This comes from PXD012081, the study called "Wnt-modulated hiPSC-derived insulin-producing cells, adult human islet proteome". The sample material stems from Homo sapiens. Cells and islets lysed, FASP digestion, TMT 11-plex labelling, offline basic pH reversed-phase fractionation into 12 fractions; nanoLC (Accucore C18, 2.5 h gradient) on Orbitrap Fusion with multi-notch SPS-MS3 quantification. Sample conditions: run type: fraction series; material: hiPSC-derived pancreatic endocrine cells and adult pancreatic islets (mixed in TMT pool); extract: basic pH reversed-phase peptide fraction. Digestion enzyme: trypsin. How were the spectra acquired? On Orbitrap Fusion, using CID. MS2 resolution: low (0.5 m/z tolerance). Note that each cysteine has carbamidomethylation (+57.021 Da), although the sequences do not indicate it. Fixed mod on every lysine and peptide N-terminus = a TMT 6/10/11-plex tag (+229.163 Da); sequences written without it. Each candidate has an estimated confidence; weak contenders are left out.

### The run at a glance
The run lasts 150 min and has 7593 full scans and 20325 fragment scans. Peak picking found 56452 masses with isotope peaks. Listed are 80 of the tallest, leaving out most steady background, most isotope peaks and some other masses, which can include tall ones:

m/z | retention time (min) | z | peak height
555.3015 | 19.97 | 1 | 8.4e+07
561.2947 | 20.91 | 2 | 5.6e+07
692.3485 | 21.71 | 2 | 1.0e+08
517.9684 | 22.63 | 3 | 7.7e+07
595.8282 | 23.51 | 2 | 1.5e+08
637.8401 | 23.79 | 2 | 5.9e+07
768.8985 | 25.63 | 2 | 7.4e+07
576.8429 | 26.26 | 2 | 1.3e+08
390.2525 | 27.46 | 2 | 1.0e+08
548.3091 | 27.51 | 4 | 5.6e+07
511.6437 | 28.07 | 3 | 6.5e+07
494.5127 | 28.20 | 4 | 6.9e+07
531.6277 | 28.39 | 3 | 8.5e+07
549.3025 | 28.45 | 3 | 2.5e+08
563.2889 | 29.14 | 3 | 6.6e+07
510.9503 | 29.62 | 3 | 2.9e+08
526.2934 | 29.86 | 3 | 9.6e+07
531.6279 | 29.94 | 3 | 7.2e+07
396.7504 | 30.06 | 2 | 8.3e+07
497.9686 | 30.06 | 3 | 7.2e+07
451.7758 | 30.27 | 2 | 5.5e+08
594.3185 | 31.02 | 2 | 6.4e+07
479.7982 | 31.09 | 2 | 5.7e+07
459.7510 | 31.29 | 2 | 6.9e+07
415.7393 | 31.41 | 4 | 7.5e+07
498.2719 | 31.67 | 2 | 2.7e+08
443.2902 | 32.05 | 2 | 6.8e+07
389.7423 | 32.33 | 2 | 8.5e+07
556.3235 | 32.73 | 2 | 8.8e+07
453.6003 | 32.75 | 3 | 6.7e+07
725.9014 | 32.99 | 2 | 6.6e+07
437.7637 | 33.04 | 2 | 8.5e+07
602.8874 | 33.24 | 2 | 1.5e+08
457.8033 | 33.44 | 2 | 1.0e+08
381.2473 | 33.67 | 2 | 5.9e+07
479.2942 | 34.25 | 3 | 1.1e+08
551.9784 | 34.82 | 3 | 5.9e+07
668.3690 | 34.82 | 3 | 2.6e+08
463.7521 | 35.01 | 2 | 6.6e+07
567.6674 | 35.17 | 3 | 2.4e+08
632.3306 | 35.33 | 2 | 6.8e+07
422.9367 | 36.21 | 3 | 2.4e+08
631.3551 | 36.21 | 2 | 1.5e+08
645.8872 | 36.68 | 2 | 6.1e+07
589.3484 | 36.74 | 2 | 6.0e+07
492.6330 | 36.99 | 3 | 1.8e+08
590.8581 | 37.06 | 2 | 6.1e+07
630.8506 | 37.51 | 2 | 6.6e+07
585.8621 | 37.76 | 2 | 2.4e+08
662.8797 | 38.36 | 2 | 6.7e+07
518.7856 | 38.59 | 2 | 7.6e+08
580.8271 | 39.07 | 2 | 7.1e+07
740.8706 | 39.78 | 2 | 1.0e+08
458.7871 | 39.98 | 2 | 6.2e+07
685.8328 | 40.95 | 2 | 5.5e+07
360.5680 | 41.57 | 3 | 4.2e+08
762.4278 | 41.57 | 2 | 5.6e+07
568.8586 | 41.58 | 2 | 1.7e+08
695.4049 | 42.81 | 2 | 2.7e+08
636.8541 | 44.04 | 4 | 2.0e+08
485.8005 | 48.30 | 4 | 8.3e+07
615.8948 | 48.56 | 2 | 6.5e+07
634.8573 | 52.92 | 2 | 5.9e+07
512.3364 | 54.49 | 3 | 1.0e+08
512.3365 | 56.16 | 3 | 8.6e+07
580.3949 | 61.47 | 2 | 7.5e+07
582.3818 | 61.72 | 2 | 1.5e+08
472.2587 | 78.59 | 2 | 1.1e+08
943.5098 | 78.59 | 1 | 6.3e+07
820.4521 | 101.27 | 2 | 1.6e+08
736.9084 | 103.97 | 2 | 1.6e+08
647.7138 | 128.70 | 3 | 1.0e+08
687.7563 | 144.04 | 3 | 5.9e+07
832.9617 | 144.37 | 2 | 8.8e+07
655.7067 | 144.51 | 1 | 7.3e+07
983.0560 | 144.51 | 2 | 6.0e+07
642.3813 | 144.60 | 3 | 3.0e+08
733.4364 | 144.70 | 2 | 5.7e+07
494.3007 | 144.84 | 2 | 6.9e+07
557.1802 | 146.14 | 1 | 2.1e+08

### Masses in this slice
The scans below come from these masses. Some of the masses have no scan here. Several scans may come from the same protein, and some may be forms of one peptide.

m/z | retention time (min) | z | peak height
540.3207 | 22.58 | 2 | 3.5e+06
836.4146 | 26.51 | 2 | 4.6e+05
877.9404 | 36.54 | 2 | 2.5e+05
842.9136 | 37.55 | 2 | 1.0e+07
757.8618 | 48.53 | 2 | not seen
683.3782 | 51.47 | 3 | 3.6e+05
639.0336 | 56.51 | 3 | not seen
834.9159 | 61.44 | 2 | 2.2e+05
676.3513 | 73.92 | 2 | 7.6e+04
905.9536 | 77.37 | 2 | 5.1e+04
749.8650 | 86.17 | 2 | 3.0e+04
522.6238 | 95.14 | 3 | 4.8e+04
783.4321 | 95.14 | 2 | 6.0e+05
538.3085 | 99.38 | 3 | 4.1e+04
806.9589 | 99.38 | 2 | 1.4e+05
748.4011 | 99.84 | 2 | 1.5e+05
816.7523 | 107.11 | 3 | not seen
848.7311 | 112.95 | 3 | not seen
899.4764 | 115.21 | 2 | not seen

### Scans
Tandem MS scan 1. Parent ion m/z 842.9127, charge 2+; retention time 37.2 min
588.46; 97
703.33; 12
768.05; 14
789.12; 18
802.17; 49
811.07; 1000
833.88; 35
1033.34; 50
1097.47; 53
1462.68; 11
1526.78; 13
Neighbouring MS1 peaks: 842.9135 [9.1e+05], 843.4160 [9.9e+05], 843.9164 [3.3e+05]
Fragment annotation: y5 588.46, y6 +D 703.33, b8 1097.47, y9-NH3 1033.34, parent-H2O++ 833.88
Match: SGFNAM[Oxidation]EDAQTLR (toss-up, 60%)
Protein: Annexin A4 (ANXA4, P09525), if the peptide is right

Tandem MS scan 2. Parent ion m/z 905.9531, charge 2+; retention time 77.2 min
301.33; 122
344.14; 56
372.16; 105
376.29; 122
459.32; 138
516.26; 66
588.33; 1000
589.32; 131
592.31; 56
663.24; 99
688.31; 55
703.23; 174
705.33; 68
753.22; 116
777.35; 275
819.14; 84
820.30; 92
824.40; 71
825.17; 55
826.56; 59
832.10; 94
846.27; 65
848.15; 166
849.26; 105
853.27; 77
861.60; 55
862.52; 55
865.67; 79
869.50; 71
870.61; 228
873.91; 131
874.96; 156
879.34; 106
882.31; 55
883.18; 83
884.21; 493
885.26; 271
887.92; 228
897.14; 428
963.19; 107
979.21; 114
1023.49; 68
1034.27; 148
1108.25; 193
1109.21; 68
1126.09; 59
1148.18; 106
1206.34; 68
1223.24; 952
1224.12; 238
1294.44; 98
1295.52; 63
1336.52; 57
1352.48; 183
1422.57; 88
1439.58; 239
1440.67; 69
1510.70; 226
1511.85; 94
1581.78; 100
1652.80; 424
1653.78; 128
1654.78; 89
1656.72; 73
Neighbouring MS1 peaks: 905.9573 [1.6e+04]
Fragment annotation: y5 588.33, y6 +D 703.23, y7 +E 832.10, y8 +M 963.19, y9 +A 1034.27, y12 +GFN 1352.48, y13 +S 1439.58, y14 +A 1510.70, b1 +A 301.33, b2 +A 372.16, b3 +S 459.32, b4 +G 516.26, b5 +F 663.24, b6 +N 777.35, b7 +A 848.15, b8 +M 979.21, b9 +E 1108.25, b10 +D 1223.24, b11 +A 1294.44, b12 +Q 1422.57, b10-NH3 1206.34, a2 344.14, a7 820.30, parent-H2O++ 897.14, y5 iso1 589.32, b7 iso1 849.26, b9 iso1 1109.21, b10 iso1 1224.12, y13 iso1 1440.67, y14 iso1 1511.85
Match: AASGFNAMEDAQTLR (near certain, 99%)
Protein: Annexin A4 (ANXA4, P09525)

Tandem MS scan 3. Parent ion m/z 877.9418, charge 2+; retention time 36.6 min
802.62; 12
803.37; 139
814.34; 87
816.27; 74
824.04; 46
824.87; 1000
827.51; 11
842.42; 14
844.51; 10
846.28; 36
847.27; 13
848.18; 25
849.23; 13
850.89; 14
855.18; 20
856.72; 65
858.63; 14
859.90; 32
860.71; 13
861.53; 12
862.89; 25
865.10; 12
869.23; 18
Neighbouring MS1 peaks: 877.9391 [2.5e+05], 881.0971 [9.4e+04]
Fragment annotation: none
Match: no reliable match

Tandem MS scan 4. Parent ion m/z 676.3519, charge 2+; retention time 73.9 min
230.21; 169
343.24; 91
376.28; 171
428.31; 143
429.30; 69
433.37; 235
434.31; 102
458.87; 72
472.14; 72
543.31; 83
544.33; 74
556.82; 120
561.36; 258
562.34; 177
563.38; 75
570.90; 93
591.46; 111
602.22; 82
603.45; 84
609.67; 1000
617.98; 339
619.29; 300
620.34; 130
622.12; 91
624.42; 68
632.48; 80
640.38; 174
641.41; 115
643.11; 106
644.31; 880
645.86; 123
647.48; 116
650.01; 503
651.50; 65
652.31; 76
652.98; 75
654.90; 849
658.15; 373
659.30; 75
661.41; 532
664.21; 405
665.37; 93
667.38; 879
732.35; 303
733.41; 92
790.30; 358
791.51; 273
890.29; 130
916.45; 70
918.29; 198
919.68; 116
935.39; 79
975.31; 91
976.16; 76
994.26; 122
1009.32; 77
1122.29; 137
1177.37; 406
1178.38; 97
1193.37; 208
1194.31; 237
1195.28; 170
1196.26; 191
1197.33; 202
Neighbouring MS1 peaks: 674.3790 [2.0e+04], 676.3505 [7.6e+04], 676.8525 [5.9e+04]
Fragment annotation: y9 994.26, b4 472.14, b5 +F 619.29, b6 +L 732.35, b7 +W 918.29, b8 +G 975.31, b10 +SD 1177.37, y5-H2O or b5-NH3 602.22, parent-H2O++ 667.38, b10 iso1 1178.38
Match: GAGGFLWGSDR (near certain, 98%)
Protein: KN motif and ankyrin repeat domain-containing protein 4 (KANK4, Q5T7N3)

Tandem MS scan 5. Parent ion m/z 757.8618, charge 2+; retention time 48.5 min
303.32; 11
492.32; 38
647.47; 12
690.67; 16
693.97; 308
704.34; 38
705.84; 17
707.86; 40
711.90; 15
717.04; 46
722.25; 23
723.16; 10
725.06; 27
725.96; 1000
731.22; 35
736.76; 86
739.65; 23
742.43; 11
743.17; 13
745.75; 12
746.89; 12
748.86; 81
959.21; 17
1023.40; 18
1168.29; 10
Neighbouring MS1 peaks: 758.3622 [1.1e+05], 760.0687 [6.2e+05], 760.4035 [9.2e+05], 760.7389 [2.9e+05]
Fragment annotation: y3 +GAR 303.32, b2 +FD 492.32, parent-H2O++ 748.86
Match: FDM[Oxidation]LM[Oxidation]SPEGAR (toss-up, 60%)
Protein: Leucine-rich repeat-containing protein 20 (LRRC20, Q8TCA0), if the peptide is right

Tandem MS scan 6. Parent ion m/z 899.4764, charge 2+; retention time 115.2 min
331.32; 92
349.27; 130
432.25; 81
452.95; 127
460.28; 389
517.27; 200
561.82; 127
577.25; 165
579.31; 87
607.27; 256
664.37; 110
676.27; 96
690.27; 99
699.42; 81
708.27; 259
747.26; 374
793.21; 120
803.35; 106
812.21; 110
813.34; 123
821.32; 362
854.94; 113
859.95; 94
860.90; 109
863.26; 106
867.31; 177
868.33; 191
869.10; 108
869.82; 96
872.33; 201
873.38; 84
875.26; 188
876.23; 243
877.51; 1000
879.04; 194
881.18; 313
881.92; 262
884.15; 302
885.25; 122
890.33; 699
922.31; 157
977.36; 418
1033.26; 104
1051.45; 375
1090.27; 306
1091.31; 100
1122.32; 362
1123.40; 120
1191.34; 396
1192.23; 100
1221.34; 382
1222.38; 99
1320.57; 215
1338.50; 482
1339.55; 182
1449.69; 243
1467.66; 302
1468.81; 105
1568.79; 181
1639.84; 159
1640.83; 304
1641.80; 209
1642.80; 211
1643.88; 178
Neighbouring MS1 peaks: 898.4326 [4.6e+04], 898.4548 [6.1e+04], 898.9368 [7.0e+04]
Fragment annotation: y3 +SSR 349.27, y5 +VE 577.25, y6 +V 676.27, y7 +A 747.26, y8 +E 876.23, y9 +T 977.36, y10 +L 1090.27, y11 +T 1191.34, y12 +F 1338.50, y13 +E 1467.66, b1 +T 331.32, b2 +E 460.28, b3 +F 607.27, b4 +T 708.27, b5 +L 821.32, b6 +T 922.31, b7 +E 1051.45, b8 +A 1122.32, b9 +V 1221.34, b10 +V 1320.57, b11 +E 1449.69, b4-H2O 690.27, b5-H2O 803.35, a2 432.25, a3 579.31, a5 793.21, parent-H2O++ 890.33, y10 iso1 1091.31, b8 iso1 1123.40, y11 iso1 1192.23, b9 iso1 1222.38, y12 iso1 1339.55, y13 iso1 1468.81
Match: TEFTLTEAVVESSR (near certain, 99%)
Protein: Telomeric repeat-binding factor 2 (TERF2, Q15554)

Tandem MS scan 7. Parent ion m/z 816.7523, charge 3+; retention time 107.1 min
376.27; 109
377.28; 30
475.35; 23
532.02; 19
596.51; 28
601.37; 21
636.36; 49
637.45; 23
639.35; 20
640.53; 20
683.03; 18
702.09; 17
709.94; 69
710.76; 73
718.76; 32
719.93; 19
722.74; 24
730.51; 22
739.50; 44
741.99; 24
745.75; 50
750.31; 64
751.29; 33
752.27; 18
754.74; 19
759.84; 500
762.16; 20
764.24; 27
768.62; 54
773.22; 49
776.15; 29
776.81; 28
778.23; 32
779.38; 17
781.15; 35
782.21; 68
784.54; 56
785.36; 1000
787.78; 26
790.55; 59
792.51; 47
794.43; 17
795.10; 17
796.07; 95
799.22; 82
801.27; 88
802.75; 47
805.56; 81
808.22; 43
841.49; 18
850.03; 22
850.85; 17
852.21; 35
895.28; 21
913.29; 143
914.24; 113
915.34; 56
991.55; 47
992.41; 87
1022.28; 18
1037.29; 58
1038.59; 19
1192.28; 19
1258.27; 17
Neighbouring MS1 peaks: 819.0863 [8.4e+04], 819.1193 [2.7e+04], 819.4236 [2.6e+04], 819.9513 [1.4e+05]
Fragment annotation: y1 +K 376.27, y2 +V 475.35, y5 +YDC 913.29, b4 636.36, b9++ 596.51, b13-H2O++ 759.84, y12-H2O++ or y12-NH3++ 799.22, y1 iso1 377.28, b4 iso1 637.45
Match: YATAPTDIESGTVYDCVK (very likely, 90%)
Protein: Sodium/hydrogen exchanger 9 (SLC9A9, Q8IVB4)

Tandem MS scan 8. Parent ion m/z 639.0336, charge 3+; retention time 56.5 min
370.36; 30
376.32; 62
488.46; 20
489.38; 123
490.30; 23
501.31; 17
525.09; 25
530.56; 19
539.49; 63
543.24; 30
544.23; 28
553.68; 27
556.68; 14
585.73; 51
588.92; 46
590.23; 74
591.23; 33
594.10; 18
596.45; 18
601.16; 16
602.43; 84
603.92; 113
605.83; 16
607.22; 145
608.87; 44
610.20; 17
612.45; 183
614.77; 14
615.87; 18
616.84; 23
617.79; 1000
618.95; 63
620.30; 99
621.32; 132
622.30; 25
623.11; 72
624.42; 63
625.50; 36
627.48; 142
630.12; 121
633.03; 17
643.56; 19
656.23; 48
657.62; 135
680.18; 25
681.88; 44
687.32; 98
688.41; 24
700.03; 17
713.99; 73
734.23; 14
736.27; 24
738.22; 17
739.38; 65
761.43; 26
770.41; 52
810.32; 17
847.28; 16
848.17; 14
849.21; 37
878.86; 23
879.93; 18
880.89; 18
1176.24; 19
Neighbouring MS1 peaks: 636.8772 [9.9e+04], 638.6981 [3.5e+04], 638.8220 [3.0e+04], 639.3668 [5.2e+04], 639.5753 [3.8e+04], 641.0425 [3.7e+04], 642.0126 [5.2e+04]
Fragment annotation: y1 +K 376.32, y2 +L 489.38, y3 +L 602.43, y4 +H 739.38, y4++ 370.36, b5 736.27, b9++ 588.92, b10++ +H 657.62, b11++ +L 713.99, b12++ +L 770.41, y9-NH3++ 617.79
Match: NSSM[Oxidation]ALQQAHLLK (near certain, 99%)
Protein: Huntingtin (HTT, P42858)

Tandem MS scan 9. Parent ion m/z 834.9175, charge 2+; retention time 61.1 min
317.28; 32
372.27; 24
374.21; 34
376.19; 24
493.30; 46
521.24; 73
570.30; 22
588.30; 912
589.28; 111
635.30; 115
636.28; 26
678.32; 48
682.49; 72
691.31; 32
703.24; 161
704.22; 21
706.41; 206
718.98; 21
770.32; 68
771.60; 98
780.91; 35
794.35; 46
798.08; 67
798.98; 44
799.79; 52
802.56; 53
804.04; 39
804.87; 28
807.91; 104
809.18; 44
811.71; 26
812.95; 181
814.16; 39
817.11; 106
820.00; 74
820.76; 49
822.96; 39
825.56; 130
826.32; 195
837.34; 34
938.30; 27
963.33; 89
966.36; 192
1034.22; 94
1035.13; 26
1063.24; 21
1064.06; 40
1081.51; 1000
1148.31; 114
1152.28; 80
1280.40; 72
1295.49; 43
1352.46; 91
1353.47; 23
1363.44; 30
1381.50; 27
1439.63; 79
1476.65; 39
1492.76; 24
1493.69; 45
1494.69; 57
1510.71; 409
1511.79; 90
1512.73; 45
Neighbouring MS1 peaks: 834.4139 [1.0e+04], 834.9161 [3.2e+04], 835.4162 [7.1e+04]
Relative to scan 2, this peptide measures about 142.07 Da lighter. The peaks in common include scan 2's y5, y6, y8, y9 and y12. Shifted by that mass: scan 2's b3 to 317.28 (b1 here), b4 to 374.21 (b2 here), b5 to 521.24 (b3 here), b6 to 635.30 (b4 here), b7 to 706.41 (b5 here).
Fragment annotation: y5 588.30, y6 +D 703.24, y8 +ME 963.33, y9 +A 1034.22, y10 +N 1148.31, y11 +F 1295.49, y12 +G 1352.46, b1 +S 317.28, b2 +G 374.21, b3 +F 521.24, b4 +N 635.30, b5 +A 706.41, b6 +M 837.34, b7 +E 966.36, b8 +D 1081.51, b9 +A 1152.28, b10 +Q 1280.40, b11 +T 1381.50, b12 +L 1494.69, y5-H2O 570.30, b8-H2O 1063.24, b11-H2O 1363.44, b12-H2O 1476.65, a3 493.30, a5 678.32, a7 938.30, parent-H2O++ 825.56, y5 iso1 589.28, b4 iso1 636.28, y6 iso1 704.22, y9 iso1 1035.13
Match: SGFNAMEDAQTLR (near certain, 99%)
Protein: Annexin A4 (ANXA4, P09525)

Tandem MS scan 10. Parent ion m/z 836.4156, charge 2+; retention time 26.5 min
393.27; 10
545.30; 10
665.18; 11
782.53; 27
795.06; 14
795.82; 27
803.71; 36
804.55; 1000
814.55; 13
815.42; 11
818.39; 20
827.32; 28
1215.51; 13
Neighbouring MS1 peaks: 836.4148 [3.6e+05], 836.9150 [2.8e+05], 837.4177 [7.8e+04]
Fragment annotation: y5 545.30, b1 +Y 393.27, y7-NH3 804.55, parent-H2O++ 827.32
Match: YTQQTM[Oxidation]EEALGR (toss-up, 60%)
Protein: von Willebrand factor A domain-containing protein 5A (VWA5A, O00534), if the peptide is right

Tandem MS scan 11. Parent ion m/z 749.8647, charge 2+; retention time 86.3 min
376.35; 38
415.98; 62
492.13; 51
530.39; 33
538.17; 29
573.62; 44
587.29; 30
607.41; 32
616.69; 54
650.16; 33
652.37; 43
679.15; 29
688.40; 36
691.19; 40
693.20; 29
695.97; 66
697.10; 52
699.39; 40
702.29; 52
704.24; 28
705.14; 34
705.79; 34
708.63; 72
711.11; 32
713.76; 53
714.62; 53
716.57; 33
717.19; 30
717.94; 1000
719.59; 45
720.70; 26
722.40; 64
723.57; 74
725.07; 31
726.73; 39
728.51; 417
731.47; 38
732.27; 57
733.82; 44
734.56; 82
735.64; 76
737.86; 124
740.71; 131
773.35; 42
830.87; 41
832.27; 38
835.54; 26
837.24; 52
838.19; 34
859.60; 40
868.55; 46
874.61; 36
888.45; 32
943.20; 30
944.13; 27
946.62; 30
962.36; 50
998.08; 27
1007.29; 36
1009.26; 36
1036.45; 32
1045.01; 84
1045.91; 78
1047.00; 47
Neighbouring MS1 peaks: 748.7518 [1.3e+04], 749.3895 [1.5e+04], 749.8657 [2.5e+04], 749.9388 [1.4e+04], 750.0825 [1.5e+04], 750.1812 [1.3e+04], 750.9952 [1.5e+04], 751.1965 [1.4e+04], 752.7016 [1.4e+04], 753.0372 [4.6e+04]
Fragment annotation: b2 +FD 492.13, parent-H2O++ 740.71
Match: FDMLM[Oxidation]SPEGAR (long shot, 35%) or FDM[Oxidation]LMSPEGAR (long shot, 20%)
The fragments leave the site open.
Protein: Leucine-rich repeat-containing protein 20 (LRRC20, Q8TCA0), if the peptide is right

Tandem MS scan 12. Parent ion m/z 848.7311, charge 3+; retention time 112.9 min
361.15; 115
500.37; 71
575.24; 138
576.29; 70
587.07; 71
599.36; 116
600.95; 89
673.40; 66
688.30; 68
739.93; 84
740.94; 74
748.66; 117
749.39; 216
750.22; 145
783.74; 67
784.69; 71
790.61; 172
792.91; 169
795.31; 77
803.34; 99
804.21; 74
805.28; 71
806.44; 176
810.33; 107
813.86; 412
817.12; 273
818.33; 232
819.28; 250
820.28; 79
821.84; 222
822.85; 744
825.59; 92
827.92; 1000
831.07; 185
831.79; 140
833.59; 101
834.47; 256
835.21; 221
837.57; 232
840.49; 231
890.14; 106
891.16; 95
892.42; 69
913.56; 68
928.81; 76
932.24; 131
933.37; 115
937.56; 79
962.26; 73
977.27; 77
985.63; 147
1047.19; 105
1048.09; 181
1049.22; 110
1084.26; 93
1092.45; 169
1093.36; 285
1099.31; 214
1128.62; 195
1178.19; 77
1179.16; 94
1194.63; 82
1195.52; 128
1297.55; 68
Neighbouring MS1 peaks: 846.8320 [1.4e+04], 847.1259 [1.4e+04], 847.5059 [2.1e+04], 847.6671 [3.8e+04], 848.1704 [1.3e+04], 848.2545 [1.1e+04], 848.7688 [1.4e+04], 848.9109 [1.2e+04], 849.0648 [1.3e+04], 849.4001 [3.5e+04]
Fragment annotation: y3 +ADR 361.15, y5 +DV 575.24, y7 +DL 803.34, y8 +S 890.14, y14++ 749.39, b6 819.28, b7 +L 932.24, b9 +DM[Oxidation] 1194.63, b12++ +GNM 748.66, b14++ +SA 827.92, b16++ +SD 928.81, b17++ +L 985.63, b19++ +DV 1092.45, y5 iso1 576.29, b6 iso1 820.28
Match: SQSSSLLDM[Oxidation]GNMSASDLDVADR (toss-up, 60%) or SQSSSLLDMGNM[Oxidation]SASDLDVADR (long shot, 35%)
The fragments leave the site open.
Protein: Exocyst complex component 1 (EXOC1, Q9NV70)

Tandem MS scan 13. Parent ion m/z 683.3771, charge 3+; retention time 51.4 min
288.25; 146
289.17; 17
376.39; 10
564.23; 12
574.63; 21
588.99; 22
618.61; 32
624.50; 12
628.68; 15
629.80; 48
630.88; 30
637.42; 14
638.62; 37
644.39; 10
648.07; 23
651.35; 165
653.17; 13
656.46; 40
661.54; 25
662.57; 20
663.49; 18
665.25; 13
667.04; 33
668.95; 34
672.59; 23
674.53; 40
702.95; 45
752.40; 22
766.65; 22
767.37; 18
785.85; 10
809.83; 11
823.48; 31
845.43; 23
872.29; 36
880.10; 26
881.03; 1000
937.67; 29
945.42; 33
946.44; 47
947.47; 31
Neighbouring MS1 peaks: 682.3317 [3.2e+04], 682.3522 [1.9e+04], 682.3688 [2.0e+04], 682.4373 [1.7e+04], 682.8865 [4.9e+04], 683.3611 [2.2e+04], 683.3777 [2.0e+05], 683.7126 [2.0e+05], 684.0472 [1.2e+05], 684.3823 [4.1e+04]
Fragment annotation: y2 +IR 288.25, y10++ 766.65, y12++ +AS 845.43, b7++ 638.62, b8++ +E 702.95, b10++ +QI 823.48, b11++ +D 881.03, b12++ +I 937.67
Match: EASCIKQEQIDIR (near certain, 99%)
Protein: Tomoregulin-1 (TMEFF1, Q8IYR6)

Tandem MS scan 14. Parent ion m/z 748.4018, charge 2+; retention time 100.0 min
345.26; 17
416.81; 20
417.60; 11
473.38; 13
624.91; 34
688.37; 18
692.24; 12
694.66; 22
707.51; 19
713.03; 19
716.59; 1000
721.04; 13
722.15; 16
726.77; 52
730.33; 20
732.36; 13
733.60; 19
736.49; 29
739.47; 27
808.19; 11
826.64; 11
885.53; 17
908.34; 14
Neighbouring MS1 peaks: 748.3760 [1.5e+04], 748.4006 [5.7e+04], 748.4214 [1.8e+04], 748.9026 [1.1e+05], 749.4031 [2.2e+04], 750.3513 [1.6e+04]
Fragment annotation: parent-H2O++ 739.47
Match: PM[Oxidation]TLGYWNIR (toss-up, 60%)
Protein: Glutathione S-transferase Mu 2 (GSTM2, P28161), if the peptide is right

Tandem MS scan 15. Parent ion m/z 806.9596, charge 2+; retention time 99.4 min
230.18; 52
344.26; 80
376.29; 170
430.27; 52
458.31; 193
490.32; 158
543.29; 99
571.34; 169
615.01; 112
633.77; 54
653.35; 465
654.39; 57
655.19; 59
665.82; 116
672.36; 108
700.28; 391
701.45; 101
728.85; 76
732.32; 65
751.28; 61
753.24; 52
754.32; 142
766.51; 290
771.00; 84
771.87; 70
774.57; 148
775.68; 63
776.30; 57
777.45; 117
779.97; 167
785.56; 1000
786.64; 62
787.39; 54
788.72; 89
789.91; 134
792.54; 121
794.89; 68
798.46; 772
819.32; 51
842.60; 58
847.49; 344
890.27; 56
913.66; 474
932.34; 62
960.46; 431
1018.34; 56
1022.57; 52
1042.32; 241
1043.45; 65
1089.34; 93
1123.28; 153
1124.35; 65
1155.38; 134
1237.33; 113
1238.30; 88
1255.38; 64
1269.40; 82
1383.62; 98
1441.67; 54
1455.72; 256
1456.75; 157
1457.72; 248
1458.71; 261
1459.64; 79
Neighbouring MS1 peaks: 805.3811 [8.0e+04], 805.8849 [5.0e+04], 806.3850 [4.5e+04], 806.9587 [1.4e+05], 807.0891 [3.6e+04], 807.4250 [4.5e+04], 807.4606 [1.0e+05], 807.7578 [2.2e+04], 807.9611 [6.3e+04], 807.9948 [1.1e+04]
Fragment annotation: y1 +K 376.29, y2 +N 490.32, y3 +Y 653.35, y4 +I 766.51, y5 +F 913.66, b1 +N 344.26, b2 +N 458.31, b3 +L 571.34, b4 +E 700.28, b5 +F 847.49, b6 +I 960.46, a2 430.27, a3 543.29, a4 672.36, y3 iso1 654.39, b4 iso1 701.45
Match: NNLEFIYNK (near certain, 99%)
Protein: Dolichyl-diphosphooligosaccharide--protein glycosyltransferase subunit TUSC3 (TUSC3, Q13454)

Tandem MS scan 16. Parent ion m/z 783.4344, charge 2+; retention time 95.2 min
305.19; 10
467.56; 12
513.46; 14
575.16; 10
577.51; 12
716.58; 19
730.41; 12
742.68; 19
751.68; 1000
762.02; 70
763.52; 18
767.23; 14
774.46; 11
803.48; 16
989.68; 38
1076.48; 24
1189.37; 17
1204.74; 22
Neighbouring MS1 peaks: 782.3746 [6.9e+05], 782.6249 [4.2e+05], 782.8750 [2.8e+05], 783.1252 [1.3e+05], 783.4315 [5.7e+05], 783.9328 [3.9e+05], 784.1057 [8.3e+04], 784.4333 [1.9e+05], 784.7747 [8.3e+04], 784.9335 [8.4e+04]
Fragment annotation: y8 989.68, y9 +S 1076.48, b5 803.48
Match: M[Oxidation]LSPEQTVIFR (very likely, 90%)
Protein: von Willebrand factor A domain-containing protein 5A (VWA5A, O00534)

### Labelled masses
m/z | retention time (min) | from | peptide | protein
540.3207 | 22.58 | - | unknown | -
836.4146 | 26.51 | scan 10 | YTQQTM[Oxidation]EEALGR (uncertain) | VWA5A, if the peptide is right
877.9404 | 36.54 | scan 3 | unknown | -
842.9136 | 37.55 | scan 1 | SGFNAM[Oxidation]EDAQTLR (uncertain) | ANXA4, if the peptide is right
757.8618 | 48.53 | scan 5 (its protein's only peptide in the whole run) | FDM[Oxidation]LM[Oxidation]SPEGAR (uncertain) | LRRC20, if the peptide is right (rests on one peptide)
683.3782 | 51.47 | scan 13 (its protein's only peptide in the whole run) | EASCIKQEQIDIR | TMEFF1 (rests on one peptide)
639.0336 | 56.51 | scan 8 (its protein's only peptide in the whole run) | NSSM[Oxidation]ALQQAHLLK | HTT (rests on one peptide)
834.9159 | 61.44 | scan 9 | SGFNAMEDAQTLR | ANXA4
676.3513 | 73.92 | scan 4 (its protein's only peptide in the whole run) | GAGGFLWGSDR | KANK4 (rests on one peptide)
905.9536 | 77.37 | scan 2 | AASGFNAMEDAQTLR | ANXA4
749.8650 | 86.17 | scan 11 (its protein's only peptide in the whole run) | FDMLM[Oxidation]SPEGAR (only a guess) | LRRC20, if the peptide is right (rests on one peptide)
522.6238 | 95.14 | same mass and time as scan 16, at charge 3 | M[Oxidation]LSPEQTVIFR | VWA5A
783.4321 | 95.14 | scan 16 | M[Oxidation]LSPEQTVIFR | VWA5A
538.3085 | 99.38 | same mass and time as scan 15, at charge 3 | NNLEFIYNK | TUSC3
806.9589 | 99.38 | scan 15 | NNLEFIYNK | TUSC3
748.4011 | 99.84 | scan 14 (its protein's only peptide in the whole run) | PM[Oxidation]TLGYWNIR (uncertain) | GSTM2, if the peptide is right (rests on one peptide)
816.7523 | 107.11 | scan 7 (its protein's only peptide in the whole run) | YATAPTDIESGTVYDCVK | SLC9A9 (rests on one peptide)
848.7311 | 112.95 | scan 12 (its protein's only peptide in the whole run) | SQSSSLLDM[Oxidation]GNMSASDLDVADR (site uncertain) | EXOC1 (rests on one peptide)
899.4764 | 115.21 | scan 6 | TEFTLTEAVVESSR | TERF2

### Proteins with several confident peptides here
- Scans 2 and 9: 2 peptides of Annexin A4 (ANXA4, P09525). These scans cover residues 10-24 of its 319 residues. Scan 1 may belong here too.